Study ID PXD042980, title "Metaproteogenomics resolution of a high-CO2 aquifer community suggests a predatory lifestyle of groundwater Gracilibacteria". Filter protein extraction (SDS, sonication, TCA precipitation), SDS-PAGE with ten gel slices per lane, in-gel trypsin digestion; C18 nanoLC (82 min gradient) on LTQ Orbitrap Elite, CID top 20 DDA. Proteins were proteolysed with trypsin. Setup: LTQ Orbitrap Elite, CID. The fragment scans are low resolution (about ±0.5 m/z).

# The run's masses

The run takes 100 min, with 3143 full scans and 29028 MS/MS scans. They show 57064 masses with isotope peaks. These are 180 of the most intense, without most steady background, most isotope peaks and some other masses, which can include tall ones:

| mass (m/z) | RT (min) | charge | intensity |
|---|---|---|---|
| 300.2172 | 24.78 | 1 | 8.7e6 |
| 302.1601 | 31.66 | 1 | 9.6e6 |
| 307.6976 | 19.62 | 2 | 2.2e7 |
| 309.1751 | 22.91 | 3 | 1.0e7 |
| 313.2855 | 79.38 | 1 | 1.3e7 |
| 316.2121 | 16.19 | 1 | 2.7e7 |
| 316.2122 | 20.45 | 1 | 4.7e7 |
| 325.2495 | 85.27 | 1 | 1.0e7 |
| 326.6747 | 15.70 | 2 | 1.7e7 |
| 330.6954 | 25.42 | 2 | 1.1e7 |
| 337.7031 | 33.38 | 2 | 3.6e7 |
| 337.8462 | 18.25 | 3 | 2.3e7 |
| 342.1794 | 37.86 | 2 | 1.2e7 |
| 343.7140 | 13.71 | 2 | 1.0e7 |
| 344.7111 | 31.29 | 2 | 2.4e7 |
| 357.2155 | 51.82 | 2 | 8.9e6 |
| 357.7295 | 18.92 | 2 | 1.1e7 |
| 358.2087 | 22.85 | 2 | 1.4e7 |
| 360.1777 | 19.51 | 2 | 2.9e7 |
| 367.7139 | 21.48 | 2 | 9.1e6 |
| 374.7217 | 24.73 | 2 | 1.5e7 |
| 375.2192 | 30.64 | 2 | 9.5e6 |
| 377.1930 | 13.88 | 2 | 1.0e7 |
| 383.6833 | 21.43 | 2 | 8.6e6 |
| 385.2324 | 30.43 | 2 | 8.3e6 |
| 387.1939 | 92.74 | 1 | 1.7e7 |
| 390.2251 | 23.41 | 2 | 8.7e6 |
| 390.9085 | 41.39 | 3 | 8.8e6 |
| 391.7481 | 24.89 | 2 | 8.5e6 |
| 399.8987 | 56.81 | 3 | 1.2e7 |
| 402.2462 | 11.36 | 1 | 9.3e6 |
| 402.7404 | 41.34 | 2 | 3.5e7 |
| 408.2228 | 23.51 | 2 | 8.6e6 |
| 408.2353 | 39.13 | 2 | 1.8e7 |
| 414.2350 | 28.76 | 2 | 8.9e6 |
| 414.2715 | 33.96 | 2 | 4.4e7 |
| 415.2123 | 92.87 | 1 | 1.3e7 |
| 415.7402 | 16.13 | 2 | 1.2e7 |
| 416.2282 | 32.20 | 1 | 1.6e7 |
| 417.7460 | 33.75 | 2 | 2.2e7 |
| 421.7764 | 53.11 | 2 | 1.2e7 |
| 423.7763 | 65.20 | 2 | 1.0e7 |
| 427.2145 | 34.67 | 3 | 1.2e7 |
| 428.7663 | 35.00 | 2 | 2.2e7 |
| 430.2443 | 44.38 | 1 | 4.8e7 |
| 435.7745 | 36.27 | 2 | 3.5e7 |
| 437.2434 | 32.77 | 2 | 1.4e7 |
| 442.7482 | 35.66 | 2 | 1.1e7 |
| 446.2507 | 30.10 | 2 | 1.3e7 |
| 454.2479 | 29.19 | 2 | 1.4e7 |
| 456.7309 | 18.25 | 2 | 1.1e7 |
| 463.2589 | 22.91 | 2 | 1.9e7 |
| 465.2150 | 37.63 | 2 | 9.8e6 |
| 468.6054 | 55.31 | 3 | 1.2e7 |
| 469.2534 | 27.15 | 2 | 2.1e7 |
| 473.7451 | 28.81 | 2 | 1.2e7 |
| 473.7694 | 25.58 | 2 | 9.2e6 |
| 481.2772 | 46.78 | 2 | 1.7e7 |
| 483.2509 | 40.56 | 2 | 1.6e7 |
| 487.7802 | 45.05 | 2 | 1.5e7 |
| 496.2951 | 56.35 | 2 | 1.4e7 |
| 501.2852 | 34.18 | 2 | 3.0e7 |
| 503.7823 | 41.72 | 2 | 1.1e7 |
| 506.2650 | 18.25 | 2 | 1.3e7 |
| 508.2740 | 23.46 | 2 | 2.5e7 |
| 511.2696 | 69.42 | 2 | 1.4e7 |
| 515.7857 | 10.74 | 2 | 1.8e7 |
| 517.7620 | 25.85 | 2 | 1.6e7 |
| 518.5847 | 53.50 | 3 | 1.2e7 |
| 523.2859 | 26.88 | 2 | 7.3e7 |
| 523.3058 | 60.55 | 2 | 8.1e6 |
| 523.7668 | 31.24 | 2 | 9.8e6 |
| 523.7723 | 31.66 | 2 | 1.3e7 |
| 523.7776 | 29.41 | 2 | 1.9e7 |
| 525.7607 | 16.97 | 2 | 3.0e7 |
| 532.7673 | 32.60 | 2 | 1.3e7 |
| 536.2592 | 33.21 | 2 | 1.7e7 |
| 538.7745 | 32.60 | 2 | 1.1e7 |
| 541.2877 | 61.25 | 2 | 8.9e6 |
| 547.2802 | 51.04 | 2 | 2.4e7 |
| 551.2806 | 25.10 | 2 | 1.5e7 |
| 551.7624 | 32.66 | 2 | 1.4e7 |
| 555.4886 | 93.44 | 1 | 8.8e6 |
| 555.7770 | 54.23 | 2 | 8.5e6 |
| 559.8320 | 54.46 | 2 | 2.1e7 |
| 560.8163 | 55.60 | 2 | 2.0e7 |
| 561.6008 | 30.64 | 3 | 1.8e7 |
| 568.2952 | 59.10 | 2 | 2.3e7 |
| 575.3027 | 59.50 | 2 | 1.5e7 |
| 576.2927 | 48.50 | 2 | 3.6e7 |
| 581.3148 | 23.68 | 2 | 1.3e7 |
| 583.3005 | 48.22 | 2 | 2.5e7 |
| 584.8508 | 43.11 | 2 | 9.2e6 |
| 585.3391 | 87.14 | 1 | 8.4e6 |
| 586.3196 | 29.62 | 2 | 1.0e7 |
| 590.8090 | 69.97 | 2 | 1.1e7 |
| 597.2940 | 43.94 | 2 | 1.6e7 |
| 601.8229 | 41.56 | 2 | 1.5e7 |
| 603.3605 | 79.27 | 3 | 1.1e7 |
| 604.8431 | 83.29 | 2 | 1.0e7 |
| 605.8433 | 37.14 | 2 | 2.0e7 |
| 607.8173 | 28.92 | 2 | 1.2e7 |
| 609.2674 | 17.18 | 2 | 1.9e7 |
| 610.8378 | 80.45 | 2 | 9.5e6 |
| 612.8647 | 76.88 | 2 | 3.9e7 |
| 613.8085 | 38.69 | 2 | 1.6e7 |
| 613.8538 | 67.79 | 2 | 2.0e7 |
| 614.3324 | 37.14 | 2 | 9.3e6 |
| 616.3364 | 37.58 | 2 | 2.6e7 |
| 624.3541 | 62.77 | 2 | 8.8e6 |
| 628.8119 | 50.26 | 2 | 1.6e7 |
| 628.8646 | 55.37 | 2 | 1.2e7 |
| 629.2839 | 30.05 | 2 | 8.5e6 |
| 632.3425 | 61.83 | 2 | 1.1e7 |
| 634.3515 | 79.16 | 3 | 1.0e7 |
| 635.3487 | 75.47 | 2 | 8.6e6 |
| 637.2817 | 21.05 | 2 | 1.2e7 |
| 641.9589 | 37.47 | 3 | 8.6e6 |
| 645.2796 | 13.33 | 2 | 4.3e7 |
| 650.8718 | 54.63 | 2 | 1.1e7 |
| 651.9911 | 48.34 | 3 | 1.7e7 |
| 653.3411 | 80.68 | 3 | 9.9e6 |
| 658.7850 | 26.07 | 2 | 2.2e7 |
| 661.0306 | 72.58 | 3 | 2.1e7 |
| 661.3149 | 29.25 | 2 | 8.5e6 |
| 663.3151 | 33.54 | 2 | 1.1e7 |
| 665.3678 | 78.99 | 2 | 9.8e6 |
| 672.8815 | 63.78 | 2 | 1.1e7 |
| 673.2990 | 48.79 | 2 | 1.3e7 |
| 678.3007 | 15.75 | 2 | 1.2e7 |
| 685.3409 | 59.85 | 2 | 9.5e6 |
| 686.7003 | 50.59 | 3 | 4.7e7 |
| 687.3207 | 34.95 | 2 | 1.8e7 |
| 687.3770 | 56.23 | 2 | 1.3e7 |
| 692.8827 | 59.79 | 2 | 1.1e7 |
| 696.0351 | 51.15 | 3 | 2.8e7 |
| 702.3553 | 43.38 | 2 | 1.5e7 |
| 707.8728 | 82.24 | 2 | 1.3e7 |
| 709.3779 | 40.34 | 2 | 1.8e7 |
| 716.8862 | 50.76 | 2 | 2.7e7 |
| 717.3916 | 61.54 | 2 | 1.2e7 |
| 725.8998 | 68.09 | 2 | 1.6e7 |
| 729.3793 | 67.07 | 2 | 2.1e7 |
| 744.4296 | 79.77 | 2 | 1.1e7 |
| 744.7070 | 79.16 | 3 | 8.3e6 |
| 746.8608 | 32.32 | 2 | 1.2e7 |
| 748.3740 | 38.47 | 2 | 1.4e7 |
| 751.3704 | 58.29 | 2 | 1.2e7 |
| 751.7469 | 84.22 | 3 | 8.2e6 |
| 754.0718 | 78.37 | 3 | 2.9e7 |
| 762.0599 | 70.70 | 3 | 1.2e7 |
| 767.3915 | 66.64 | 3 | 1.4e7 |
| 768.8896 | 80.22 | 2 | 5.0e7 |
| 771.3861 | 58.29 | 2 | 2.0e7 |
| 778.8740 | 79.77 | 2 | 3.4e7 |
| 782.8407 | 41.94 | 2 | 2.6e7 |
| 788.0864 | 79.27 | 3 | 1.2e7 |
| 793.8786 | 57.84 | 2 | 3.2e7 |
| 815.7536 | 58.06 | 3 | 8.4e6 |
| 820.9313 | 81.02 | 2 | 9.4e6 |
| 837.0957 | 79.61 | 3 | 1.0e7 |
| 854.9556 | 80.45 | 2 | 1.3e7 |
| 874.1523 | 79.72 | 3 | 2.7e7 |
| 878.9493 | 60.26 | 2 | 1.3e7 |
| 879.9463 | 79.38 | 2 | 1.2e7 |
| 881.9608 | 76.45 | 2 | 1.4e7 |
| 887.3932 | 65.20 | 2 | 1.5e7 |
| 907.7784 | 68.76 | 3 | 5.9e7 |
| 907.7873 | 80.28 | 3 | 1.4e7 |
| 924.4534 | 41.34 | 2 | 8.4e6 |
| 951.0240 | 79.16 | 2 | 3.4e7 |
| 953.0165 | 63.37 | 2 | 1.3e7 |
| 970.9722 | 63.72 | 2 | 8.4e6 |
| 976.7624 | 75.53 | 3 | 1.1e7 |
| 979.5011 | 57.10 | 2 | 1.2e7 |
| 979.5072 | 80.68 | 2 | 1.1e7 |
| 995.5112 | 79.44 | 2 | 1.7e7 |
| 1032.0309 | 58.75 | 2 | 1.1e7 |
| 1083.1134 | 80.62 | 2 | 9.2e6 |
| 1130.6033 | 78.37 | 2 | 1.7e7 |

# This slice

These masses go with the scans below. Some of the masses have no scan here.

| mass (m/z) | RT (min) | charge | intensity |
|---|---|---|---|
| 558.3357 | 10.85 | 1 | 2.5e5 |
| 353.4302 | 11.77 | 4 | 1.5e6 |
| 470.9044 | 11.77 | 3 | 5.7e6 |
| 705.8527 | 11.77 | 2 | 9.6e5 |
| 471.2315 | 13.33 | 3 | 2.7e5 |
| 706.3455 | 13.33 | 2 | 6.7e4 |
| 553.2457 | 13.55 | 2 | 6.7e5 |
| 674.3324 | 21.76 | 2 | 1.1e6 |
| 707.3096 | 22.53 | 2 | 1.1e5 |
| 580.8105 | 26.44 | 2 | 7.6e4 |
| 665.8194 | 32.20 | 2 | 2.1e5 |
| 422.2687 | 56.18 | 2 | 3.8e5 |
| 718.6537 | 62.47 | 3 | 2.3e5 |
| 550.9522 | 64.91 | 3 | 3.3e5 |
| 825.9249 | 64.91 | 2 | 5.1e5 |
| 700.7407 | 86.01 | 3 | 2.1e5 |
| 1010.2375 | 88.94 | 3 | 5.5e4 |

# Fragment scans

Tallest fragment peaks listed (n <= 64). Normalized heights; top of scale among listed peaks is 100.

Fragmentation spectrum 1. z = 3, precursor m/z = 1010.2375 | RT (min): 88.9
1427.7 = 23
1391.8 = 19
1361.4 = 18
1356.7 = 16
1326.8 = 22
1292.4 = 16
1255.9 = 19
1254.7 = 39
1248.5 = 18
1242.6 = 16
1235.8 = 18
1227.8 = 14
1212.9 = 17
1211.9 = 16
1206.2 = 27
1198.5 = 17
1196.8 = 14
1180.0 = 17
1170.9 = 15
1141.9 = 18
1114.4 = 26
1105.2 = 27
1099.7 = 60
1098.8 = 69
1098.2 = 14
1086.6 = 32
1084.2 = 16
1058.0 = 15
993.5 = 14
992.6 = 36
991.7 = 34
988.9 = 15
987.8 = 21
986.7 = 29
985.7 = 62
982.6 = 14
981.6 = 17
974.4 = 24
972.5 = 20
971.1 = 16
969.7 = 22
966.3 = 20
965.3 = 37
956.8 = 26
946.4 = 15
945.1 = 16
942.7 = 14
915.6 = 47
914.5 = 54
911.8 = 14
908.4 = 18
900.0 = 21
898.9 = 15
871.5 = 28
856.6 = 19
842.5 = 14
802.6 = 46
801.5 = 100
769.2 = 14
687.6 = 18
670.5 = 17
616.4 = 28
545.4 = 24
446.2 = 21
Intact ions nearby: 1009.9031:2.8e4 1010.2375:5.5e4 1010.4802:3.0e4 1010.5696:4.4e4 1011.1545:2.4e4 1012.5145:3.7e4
Peak labels:
m/z 446.2: y4
m/z 545.4: y5 +V
m/z 616.4: y6 +A
m/z 687.6: y7 +A
m/z 801.5: y8 +N
m/z 914.5: y9 +L
m/z 985.7: y10 +A
m/z 1098.8: y11 +L
m/z 1211.9: y12 +I
m/z 1326.8: y13 +N[Deamidated]
m/z 972.5: y19^2
m/z 1086.6: y21^2 +ID
m/z 1180.0: y23^2 +SV
m/z 670.5: b6
m/z 856.6: b8 +SV
m/z 969.7: b9 +I
m/z 1254.7: b12 +DGI
m/z 965.3: b18^2
m/z 1058.0: b20^2 +LA
m/z 1114.4: b21^2 +L
m/z 1242.6: b24^2 +NAA
m/z 1391.8: b27^2 +VEA
m/z 842.5: b16-18^2
m/z 956.8: b18-18^2
m/z 1105.2: b21-18^2
m/z 1427.7: y14 or b28^2
m/z 802.6: y8 isotope
m/z 986.7: y10 isotope
m/z 1099.7: y11 isotope
m/z 1255.9: b12 isotope
Leading candidate: KISDIISVIDGIAFQTN[Deamidated]ILALNAAVEAAR as its M+1 isotope (confidence 0.65); or KISDIISVIDGIAFQTNILALNAAVEAAR as its M+2 isotope (confidence 0.10); or KISDIISVIDGIAFQTNILALN[Deamidated]AAVEAAR as its M+1 isotope (confidence 0.10); or something else (confidence 0.15)
A deamidated peptide is hard to tell from a heavier isotope of the unmodified one.

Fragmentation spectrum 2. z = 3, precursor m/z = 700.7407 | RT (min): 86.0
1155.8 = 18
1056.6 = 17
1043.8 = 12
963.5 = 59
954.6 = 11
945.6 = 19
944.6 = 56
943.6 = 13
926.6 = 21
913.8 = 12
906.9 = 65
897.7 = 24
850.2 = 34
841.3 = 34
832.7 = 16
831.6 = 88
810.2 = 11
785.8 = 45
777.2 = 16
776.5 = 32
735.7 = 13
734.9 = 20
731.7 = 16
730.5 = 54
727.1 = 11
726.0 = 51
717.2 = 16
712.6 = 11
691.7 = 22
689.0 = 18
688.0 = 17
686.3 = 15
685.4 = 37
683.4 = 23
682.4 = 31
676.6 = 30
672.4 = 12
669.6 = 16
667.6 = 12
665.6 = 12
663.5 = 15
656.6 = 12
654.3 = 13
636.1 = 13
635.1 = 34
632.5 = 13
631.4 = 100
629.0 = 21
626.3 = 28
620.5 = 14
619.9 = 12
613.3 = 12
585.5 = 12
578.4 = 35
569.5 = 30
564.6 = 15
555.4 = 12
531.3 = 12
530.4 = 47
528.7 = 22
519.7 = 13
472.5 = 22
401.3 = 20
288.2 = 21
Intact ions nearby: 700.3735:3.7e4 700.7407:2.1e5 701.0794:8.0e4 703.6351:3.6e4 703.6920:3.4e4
Peak labels:
m/z 288.2: y2 +LR
m/z 401.3: y3 +L
m/z 530.4: y4 +E
m/z 631.4: y5 +T
m/z 730.5: y6 +V
m/z 831.6: y7 +T
m/z 944.6: y8 +L
m/z 1043.8: y9 +V
m/z 555.4: b5
m/z 656.6: b6 +T
m/z 943.6: b9 +ATD
m/z 472.5: b9^2
m/z 1056.6: b10 +L
m/z 1155.8: b11 +V
m/z 578.4: b11^2
m/z 635.1: b12^2 +L
m/z 685.4: b13^2 +T
m/z 785.8: b15^2 +VT
m/z 850.2: b16^2 +E
m/z 906.9: b17^2 +L
m/z 963.5: b18^2 +L
m/z 926.6: y8-18
m/z 569.5: b11-18^2
m/z 726.0: b14-18^2
m/z 776.5: b15-18^2
m/z 841.3: b16-18^2
m/z 897.7: b17-18^2
m/z 531.3: y4 isotope
m/z 632.5: y5 isotope
m/z 731.7: y6 isotope
m/z 832.7: y7 isotope
m/z 945.6: y8 isotope
Leading candidate: LREGVTATDLVLTVTELLR as its M+1 isotope (confidence 0.99)

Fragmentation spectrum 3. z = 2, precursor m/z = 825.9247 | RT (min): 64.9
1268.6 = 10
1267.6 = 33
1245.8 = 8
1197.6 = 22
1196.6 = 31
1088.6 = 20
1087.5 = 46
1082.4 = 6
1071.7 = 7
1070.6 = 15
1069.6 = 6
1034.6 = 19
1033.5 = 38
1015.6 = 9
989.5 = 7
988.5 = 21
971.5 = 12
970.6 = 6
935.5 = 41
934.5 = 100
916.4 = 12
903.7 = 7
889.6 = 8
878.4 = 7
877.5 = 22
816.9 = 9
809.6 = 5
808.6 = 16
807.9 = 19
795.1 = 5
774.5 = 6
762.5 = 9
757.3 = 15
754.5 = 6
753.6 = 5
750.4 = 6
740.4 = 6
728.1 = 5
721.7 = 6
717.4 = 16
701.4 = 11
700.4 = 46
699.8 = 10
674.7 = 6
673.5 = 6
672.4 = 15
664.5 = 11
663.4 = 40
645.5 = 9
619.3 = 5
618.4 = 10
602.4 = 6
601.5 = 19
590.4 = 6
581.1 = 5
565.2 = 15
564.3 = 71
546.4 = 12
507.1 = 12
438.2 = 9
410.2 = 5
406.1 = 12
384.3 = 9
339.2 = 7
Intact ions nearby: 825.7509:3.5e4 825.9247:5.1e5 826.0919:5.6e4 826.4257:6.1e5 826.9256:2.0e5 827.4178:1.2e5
Peak labels:
m/z 406.1: y4
m/z 507.1: y5 +T
m/z 564.3: y6 +G
m/z 663.4: y7 +V
m/z 762.5: y8 +V
m/z 877.5: y9 +D
m/z 934.5: y10 +G
m/z 1033.5: y11 +V
m/z 1196.6: y12 +Y
m/z 1267.6: y13 +A
m/z 740.4: y15^2 +LV
m/z 384.3: b4
m/z 618.4: b6 +AY
m/z 717.4: b7 +V
m/z 774.5: b8 +G
m/z 889.6: b9 +D
m/z 988.5: b10 +V
m/z 1087.5: b11 +V
m/z 1245.8: b13 +GT
m/z 916.4: y10-18
m/z 1015.6: y11-18
m/z 438.2: b5-17
m/z 700.4: b7-17
m/z 757.3: b8-17
m/z 970.6: b10-18
m/z 971.5: b10-17
m/z 1069.6: b11-18
m/z 1070.6: b11-17
m/z 816.9: prec-18^2
m/z 565.2: y6 isotope
m/z 619.3: b6 isotope
m/z 664.5: y7 isotope
m/z 701.4: b7-17 isotope
m/z 878.4: y9 isotope
m/z 935.5: y10 isotope
m/z 989.5: b10 isotope
m/z 1034.6: y11 isotope
m/z 1071.7: b11-17 isotope
m/z 1088.6: b11 isotope
m/z 1197.6: y12 isotope
m/z 1268.6: y13 isotope
Leading candidate: GNLVAYVGDVVGTGSSR (confidence 0.99)

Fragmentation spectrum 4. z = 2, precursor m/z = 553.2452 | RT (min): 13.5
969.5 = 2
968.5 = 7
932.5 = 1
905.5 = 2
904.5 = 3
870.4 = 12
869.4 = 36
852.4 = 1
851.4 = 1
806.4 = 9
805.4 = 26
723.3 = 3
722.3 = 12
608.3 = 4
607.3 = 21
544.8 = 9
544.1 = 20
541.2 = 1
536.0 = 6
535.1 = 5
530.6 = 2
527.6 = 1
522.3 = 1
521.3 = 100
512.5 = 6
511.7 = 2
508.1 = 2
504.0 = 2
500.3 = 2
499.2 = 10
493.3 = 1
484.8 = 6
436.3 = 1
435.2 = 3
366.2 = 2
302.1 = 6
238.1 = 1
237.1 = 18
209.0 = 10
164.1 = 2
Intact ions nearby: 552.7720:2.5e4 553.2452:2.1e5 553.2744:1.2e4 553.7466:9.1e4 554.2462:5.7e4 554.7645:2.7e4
Peak labels:
m/z 493.3: y4
m/z 607.3: y6 +GG
m/z 722.3: y7 +D
m/z 869.4: y8 +M[Oxidation]
m/z 435.2: y8^2
m/z 968.5: y9 +V
m/z 484.8: y9^2
m/z 237.1: b2 +HV
m/z 499.2: b4 +M[Oxidation]D
m/z 366.2: b3-18
m/z 209.0: a2
m/z 544.1: prec-18^2
m/z 500.3: b4 isotope
m/z 608.3: y6 isotope
m/z 723.3: y7 isotope
m/z 870.4: y8 isotope
m/z 969.5: y9 isotope
Leading candidate: HVM[Oxidation]DGGGNFR (confidence 0.99)

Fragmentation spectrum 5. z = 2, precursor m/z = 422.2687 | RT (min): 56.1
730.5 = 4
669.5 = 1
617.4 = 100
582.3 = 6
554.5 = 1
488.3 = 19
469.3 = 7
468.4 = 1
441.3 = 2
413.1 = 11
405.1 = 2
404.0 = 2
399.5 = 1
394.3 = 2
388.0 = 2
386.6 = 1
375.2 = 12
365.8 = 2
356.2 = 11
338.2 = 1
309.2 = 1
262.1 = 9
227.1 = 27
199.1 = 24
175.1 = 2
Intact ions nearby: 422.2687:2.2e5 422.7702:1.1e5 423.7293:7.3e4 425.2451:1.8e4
Peak labels:
m/z 175.1: y1 +R
m/z 262.1: y2 +S
m/z 375.2: y3 +L
m/z 488.3: y4 +I
m/z 617.4: y5 +E
m/z 730.5: y6 +L
m/z 227.1: b2 +LL
m/z 356.2: b3 +E
m/z 469.3: b4 +I
m/z 582.3: b5 +L
m/z 199.1: a2
m/z 413.1: prec-18^2
Leading candidate: LLEILSR (confidence 0.15); or LLELLSR (confidence 0.15); or ILEILSR (confidence 0.15); or IIEILSR (confidence 0.15); or something else (confidence 0.40)
I/L variants: identical fragment masses.

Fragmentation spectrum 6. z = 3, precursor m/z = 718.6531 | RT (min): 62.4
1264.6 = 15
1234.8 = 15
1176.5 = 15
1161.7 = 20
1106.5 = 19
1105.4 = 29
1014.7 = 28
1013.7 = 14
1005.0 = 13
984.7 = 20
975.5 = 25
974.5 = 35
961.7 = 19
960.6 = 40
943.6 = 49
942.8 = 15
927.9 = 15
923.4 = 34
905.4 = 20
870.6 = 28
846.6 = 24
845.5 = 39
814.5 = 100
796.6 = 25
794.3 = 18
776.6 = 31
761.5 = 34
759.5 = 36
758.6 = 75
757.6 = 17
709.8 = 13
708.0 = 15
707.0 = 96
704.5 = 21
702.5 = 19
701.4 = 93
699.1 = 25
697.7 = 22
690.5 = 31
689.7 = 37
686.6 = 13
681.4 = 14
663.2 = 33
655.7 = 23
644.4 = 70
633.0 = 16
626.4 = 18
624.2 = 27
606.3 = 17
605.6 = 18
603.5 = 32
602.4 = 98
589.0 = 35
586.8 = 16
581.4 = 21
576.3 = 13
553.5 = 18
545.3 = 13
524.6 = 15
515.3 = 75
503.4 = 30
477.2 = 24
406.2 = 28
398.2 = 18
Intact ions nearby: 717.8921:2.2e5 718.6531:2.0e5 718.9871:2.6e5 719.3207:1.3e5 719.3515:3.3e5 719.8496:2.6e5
Peak labels:
m/z 503.4: y4
m/z 602.4: y5 +V
m/z 701.4: y6 +V
m/z 758.6: y7 +G
m/z 845.5: y8 +S
m/z 960.6: y9 +D
m/z 796.6: y14^2
m/z 984.7: y17^2 +NDF
m/z 699.1: b12^2
m/z 776.6: b14^2 +GV
m/z 398.2: b4-18
m/z 1176.5: b10-18
m/z 603.5: y5 isotope
m/z 702.5: y6 isotope
m/z 759.5: y7 isotope
m/z 846.6: y8 isotope
m/z 961.7: y9 isotope
Leading candidate: EGNDFYHEMADSGVVNLEK (confidence 0.99)

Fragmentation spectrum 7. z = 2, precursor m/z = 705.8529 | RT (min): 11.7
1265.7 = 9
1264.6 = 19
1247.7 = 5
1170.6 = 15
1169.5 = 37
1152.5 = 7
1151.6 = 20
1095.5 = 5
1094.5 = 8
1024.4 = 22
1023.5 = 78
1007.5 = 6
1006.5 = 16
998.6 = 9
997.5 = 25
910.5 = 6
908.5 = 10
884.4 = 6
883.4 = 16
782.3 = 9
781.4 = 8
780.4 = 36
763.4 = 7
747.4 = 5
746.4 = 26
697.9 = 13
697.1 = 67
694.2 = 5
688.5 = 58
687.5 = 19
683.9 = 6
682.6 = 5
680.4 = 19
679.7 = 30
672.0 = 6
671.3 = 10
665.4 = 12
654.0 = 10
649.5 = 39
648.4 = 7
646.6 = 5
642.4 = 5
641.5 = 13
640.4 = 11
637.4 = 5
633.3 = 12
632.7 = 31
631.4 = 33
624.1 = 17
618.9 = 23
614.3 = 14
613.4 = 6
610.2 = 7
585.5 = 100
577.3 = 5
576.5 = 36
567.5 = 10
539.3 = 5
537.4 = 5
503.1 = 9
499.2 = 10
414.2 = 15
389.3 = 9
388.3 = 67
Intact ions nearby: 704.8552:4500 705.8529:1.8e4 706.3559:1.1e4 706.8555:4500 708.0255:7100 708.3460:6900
Peak labels:
m/z 388.3: y4
m/z 631.4: y6 +QD
m/z 746.4: y7 +D
m/z 883.4: y8 +H
m/z 997.5: y9 +N
m/z 499.2: y9^2
m/z 1169.5: y11 +GD
m/z 585.5: y11^2
m/z 649.5: y12^2 +K
m/z 414.2: b4
m/z 665.4: b6 +NH
m/z 780.4: b7 +D
m/z 908.5: b8 +Q
m/z 1023.5: b9 +D
m/z 1094.5: b10 +A
m/z 1151.6: b11 +G
m/z 1264.6: b12 +I
m/z 613.4: y6-18
m/z 614.3: y6-17
m/z 640.4: y12-18^2
m/z 648.4: b6-17
m/z 763.4: b7-17
m/z 1006.5: b9-17
m/z 1247.7: b12-17
m/z 637.4: a6
m/z 576.5: b11^2 or y11-18^2
m/z 697.1: prec-18^2
m/z 389.3: y4 isotope
m/z 747.4: y7 isotope
m/z 781.4: b7 isotope
m/z 884.4: y8 isotope
m/z 998.6: y9 isotope
m/z 1007.5: b9-17 isotope
m/z 1024.4: b9 isotope
m/z 1170.6: y11 isotope
m/z 1265.7: b12 isotope
Leading candidate: LKGDNHDQDAGIK (confidence 0.99)

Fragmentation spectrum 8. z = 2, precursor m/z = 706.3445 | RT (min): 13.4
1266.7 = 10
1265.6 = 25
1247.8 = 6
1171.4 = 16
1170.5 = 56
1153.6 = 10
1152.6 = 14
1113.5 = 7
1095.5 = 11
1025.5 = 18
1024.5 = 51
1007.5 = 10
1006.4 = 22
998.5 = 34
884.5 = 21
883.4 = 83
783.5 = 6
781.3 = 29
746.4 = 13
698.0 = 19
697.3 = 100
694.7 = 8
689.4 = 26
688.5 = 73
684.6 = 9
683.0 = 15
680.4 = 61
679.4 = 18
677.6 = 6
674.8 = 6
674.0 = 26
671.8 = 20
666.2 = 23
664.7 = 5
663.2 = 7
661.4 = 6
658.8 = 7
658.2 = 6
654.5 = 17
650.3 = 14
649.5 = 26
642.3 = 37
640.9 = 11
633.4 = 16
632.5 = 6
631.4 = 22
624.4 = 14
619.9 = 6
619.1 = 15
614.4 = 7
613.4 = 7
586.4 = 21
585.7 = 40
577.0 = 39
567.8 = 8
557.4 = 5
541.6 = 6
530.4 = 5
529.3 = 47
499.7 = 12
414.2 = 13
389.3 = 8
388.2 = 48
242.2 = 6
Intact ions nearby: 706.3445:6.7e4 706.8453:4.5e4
Against scan 7, the neutral mass is about 0.98 Da heavier. Recurring here: scan 7's b4, y4, y6, y7, y8 and y11^2.
Peak labels:
m/z 388.2: y4
m/z 631.4: y6 +QD
m/z 746.4: y7 +D
m/z 883.4: y8 +H
m/z 998.5: y9 +N[Deamidated]
m/z 499.7: y9^2
m/z 1113.5: y10 +D
m/z 557.4: y10^2
m/z 1170.5: y11 +G
m/z 585.7: y11^2
m/z 414.2: b4
m/z 529.3: b5 +N[Deamidated]
m/z 666.2: b6 +H
m/z 781.3: b7 +D
m/z 1024.5: b9 +QD
m/z 1095.5: b10 +A
m/z 1152.6: b11 +G
m/z 1265.6: b12 +I
m/z 633.4: b12^2
m/z 613.4: y6-18
m/z 640.9: y12-18^2
m/z 1006.4: b9-18
m/z 577.0: b11^2 or y11-18^2
m/z 697.3: prec-18^2
m/z 389.3: y4 isotope
m/z 530.4: b5 isotope
m/z 632.5: y6 isotope
m/z 884.5: y8 isotope
m/z 1007.5: b9-18 isotope
m/z 1025.5: b9 isotope
m/z 1153.6: b11 isotope
m/z 1171.4: y11 isotope
m/z 1266.7: b12 isotope
Leading candidate: LKGDN[Deamidated]HDQDAGIK (confidence 0.99)

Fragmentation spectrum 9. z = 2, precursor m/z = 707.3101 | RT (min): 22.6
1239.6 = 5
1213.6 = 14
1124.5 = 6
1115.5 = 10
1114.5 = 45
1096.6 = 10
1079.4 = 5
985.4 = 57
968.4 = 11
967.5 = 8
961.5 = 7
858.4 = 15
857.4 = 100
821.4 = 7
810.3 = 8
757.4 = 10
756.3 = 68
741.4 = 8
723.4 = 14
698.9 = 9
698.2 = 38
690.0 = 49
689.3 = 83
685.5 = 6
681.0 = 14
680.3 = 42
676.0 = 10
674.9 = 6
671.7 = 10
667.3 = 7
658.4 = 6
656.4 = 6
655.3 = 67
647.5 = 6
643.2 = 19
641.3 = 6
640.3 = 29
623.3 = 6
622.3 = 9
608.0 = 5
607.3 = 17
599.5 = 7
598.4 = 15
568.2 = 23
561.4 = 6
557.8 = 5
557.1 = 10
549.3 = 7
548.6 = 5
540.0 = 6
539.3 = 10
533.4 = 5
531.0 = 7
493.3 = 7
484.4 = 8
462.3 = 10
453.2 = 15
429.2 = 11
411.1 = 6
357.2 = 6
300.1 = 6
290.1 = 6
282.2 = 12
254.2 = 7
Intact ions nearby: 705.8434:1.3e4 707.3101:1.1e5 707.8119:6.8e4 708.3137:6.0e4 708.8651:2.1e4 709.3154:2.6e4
Peak labels:
m/z 290.1: y2 +DR
m/z 453.2: y3 +Y
m/z 568.2: y4 +D
m/z 655.3: y5 +S
m/z 756.3: y6 +T
m/z 857.4: y7 +T
m/z 429.2: y7^2
m/z 608.0: y10^2 +VEE
m/z 671.7: y11^2 +Q
m/z 658.4: b6
m/z 961.5: b9 +TSD
m/z 1124.5: b10 +Y
m/z 1239.6: b11 +D
m/z 968.4: y8-18
m/z 282.2: b3-17
m/z 411.1: b4-17
m/z 539.3: b5-18
m/z 640.3: b6-18
m/z 741.4: b7-18
m/z 698.2: prec-18^2
m/z 656.4: y5 isotope
m/z 757.4: y6 isotope
m/z 858.4: y7 isotope
Leading candidate: AQVEETTSDYDR (confidence 0.99)

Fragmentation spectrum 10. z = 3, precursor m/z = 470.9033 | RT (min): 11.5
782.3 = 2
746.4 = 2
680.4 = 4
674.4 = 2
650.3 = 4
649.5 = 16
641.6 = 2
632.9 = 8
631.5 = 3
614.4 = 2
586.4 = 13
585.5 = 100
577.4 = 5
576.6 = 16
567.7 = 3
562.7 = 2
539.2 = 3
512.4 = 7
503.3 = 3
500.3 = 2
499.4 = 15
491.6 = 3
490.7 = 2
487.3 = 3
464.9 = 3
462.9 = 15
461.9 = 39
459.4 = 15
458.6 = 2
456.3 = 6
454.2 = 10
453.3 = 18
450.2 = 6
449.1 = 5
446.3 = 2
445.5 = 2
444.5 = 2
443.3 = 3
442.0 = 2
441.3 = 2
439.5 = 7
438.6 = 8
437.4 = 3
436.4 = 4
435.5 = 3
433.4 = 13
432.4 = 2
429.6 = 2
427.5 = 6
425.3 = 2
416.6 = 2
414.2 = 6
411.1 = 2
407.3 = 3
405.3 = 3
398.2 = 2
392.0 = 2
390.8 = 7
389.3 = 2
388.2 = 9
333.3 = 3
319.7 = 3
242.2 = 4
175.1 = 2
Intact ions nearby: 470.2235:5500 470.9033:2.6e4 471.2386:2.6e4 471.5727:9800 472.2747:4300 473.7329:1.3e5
The same neutral mass as scan 7, in a different charge state and at about the same time. Shared peaks include scan 7's b4, y4, y7, y9^2, y11^2 and y12^2.
Peak labels:
m/z 388.2: y4
m/z 746.4: y7 +DQD
m/z 499.4: y9^2 +NH
m/z 585.5: y11^2 +GD
m/z 649.5: y12^2 +K
m/z 414.2: b4
m/z 433.4: y12^3 or y8-18^2
m/z 576.6: b11^2 or y11-18^2
m/z 389.3: y4 isotope
Leading candidate: LKGDNHDQDAGIK (confidence 0.99)

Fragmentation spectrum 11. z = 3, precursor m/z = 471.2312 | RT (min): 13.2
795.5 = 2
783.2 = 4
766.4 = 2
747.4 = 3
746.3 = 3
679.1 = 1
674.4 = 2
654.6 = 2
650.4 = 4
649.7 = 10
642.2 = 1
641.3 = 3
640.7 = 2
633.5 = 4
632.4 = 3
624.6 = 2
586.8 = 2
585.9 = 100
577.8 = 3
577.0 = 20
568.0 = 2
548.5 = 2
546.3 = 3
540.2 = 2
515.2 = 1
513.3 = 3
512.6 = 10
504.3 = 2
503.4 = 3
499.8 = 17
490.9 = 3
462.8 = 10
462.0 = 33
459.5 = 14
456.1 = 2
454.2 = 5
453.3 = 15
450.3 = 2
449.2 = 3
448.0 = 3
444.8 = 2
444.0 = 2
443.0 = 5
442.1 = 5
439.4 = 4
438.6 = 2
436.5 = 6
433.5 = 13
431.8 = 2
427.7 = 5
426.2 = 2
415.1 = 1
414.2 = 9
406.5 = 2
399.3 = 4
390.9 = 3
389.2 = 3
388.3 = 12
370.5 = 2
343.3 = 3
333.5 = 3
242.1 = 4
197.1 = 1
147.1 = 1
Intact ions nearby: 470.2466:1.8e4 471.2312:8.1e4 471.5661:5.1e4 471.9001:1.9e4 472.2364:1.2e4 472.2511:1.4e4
Peak labels:
m/z 388.3: y4
m/z 746.3: y7 +DQD
m/z 499.8: y9^2 +N[Deamidated]H
m/z 585.9: y11^2 +GD
m/z 649.7: y12^2 +K
m/z 414.2: b4
m/z 512.6: b9^2
m/z 633.5: b12^2 +AGI
m/z 433.5: y8-18^2 or y12^3
m/z 577.0: b11^2 or y11-18^2
m/z 389.2: y4 isotope
m/z 415.1: b4 isotope
Leading candidate: LKGDN[Deamidated]HDQDAGIK (confidence 0.50); or LKGDNHDQ[Deamidated]DAGIK (confidence 0.45)
The peaks do not settle the modification site.

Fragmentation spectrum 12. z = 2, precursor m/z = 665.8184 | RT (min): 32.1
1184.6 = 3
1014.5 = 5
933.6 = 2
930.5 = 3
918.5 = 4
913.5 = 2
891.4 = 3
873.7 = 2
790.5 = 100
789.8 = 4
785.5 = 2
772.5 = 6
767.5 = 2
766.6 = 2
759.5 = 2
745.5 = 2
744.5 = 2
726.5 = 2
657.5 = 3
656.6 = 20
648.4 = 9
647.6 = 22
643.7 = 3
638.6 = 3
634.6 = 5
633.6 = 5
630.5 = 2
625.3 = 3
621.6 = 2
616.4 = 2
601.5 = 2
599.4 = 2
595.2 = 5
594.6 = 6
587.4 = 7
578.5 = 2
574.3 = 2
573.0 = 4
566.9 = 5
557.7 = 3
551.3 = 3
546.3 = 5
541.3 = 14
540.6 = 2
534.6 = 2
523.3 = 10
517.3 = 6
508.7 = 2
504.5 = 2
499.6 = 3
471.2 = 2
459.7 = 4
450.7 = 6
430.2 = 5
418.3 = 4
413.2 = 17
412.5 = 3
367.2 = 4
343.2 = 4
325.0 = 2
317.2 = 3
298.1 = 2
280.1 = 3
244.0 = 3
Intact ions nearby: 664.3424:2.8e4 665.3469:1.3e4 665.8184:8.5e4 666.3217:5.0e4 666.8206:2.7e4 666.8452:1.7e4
Peak labels:
m/z 317.2: y3 +GLK
m/z 418.3: y4 +T
m/z 546.3: y5 +Q
m/z 790.5: y7 +PM[Oxidation]
m/z 918.5: y8 +Q
m/z 517.3: y9^2 +D
m/z 566.9: y10^2 +V
m/z 298.1: b3 +[Gln->pyro-Glu]-QSV
m/z 413.2: b4 +D
m/z 541.3: b5 +Q
m/z 913.5: b8 +PM[Oxidation]Q
m/z 1014.5: b9 +T
m/z 1184.6: b11 +GL
m/z 772.5: y7-18
m/z 280.1: b3-18
m/z 523.3: b5-18
m/z 656.6: prec-18^2
Leading candidate: [Gln->pyro-Glu]-QSVDQPM[Oxidation]QTGLK (confidence 0.99)

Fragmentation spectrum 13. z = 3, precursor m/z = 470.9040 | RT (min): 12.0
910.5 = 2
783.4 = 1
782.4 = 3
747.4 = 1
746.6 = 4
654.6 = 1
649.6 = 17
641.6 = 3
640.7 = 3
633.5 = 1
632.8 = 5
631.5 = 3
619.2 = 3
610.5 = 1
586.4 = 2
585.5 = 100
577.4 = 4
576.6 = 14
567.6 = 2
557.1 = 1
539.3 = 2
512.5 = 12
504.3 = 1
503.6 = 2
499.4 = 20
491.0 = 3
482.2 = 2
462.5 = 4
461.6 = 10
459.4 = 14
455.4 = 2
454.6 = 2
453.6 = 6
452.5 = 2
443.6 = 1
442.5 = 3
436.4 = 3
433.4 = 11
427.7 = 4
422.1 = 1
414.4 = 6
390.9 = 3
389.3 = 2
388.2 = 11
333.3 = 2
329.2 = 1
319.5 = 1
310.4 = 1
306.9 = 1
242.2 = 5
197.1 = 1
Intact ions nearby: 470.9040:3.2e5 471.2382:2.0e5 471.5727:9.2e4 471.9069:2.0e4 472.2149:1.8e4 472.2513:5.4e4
Same neutral mass as scan 7, in a different charge state and at about the same time. Recurring here: scan 7's b4, y4, y6, y7, y9^2, y11^2 and y12^2.
Peak labels:
m/z 388.2: y4
m/z 631.5: y6 +QD
m/z 746.6: y7 +D
m/z 442.5: y8^2 +H
m/z 499.4: y9^2 +N
m/z 585.5: y11^2 +GD
m/z 649.6: y12^2 +K
m/z 414.4: b4
m/z 512.5: b9^2
m/z 433.4: y8-18^2 or y12^3
m/z 576.6: b11^2 or y11-18^2
m/z 389.3: y4 isotope
m/z 747.4: y7 isotope
Leading candidate: LKGDNHDQDAGIK (confidence 0.99)

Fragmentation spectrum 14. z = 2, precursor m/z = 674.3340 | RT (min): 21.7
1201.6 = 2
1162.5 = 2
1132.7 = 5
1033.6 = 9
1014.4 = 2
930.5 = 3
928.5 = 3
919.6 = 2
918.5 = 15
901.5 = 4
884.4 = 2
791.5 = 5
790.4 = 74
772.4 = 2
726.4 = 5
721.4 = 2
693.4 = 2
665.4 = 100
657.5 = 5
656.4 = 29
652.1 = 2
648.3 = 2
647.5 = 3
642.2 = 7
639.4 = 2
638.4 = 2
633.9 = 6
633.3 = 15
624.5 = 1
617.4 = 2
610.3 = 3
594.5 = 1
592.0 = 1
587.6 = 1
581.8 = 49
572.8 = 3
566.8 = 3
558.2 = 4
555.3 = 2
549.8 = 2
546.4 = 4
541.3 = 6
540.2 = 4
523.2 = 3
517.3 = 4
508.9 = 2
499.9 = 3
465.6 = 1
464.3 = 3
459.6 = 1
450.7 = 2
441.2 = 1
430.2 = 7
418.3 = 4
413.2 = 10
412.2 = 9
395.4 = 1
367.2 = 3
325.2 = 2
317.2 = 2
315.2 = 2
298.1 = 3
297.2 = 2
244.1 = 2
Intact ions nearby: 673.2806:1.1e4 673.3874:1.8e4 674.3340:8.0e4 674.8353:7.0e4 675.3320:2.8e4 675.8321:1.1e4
Compared with scan 12, the neutral mass is about 17.03 Da heavier. The peaks in common include scan 12's y3, y4, y5, y7, y8, y9^2 and y10^2. Shifted by that mass: scan 12's b4 to 430.2, b5 to 558.2, b8 to 930.5.
Peak labels:
m/z 317.2: y3 +GLK
m/z 418.3: y4 +T
m/z 546.4: y5 +Q
m/z 790.4: y7 +PM[Oxidation]
m/z 918.5: y8 +Q
m/z 1033.6: y9 +D
m/z 517.3: y9^2
m/z 1132.7: y10 +V
m/z 566.8: y10^2
m/z 610.3: y11^2 +S
m/z 430.2: b4
m/z 558.2: b5 +Q
m/z 930.5: b8 +PM[Oxidation]Q
m/z 901.5: y8-17
m/z 297.2: b3-18
m/z 298.1: b3-17
m/z 412.2: b4-18
m/z 413.2: b4-17
m/z 540.2: b5-18
m/z 541.3: b5-17
m/z 1014.4: b9-17
m/z 665.4: prec-18^2
m/z 791.5: y7 isotope
m/z 919.6: y8 isotope
Leading candidate: QSVDQPM[Oxidation]QTGLK (confidence 0.99)

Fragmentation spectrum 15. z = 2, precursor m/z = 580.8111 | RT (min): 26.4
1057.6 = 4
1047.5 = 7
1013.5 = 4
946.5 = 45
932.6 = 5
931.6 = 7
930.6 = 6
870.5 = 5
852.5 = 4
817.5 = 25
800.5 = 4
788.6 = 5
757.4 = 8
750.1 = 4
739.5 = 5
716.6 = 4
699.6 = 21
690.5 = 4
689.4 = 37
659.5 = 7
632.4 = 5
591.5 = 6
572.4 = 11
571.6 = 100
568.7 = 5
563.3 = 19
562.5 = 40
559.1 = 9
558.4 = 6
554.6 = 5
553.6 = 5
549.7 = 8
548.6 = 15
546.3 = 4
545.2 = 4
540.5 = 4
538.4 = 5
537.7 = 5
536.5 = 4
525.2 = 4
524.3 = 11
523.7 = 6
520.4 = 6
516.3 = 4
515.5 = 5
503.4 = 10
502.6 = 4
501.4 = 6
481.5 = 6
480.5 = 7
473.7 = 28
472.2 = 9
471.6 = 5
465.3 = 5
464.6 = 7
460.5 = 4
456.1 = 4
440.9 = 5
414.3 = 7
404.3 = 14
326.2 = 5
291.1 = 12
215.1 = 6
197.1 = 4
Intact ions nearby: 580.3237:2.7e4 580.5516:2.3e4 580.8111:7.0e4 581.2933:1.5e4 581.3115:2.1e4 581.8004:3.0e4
Peak labels:
m/z 291.1: y3 +GSK
m/z 404.3: y4 +I
m/z 503.4: y5 +V
m/z 632.4: y6 +E
m/z 689.4: y7 +G
m/z 817.5: y8 +Q
m/z 946.5: y9 +E
m/z 473.7: y9^2
m/z 1047.5: y10 +T
m/z 524.3: y10^2
m/z 215.1: b2 +LT
m/z 472.2: b4 +EQ
m/z 757.4: b7 +GEV
m/z 870.5: b8 +I
m/z 800.5: y8-17
m/z 197.1: b2-18
m/z 326.2: b3-18
m/z 852.5: b8-18
m/z 571.6: prec-18^2
m/z 690.5: y7 isotope
Leading candidate: LTEQGEVIGSK (confidence 0.99)

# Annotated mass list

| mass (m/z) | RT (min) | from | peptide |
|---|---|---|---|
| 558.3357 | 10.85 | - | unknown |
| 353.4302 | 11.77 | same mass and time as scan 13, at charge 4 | LKGDNHDQDAGIK |
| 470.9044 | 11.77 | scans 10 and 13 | LKGDNHDQDAGIK |
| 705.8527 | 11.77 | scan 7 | LKGDNHDQDAGIK |
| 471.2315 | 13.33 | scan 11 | LKGDN[Deamidated]HDQDAGIK (site uncertain) |
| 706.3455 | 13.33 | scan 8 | LKGDN[Deamidated]HDQDAGIK |
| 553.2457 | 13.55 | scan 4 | HVM[Oxidation]DGGGNFR |
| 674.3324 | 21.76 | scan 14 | QSVDQPM[Oxidation]QTGLK |
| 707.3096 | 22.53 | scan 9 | AQVEETTSDYDR |
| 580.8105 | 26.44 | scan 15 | LTEQGEVIGSK |
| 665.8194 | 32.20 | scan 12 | [Gln->pyro-Glu]-QSVDQPM[Oxidation]QTGLK |
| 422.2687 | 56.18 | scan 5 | LLEILSR (only a guess) |
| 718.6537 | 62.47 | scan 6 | EGNDFYHEMADSGVVNLEK |
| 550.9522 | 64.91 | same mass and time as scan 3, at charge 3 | GNLVAYVGDVVGTGSSR |
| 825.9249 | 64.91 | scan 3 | GNLVAYVGDVVGTGSSR |
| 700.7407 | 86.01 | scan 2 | LREGVTATDLVLTVTELLR as its M+1 isotope |
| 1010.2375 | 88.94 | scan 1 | KISDIISVIDGIAFQTN[Deamidated]ILALNAAVEAAR as its M+1 isotope (uncertain) |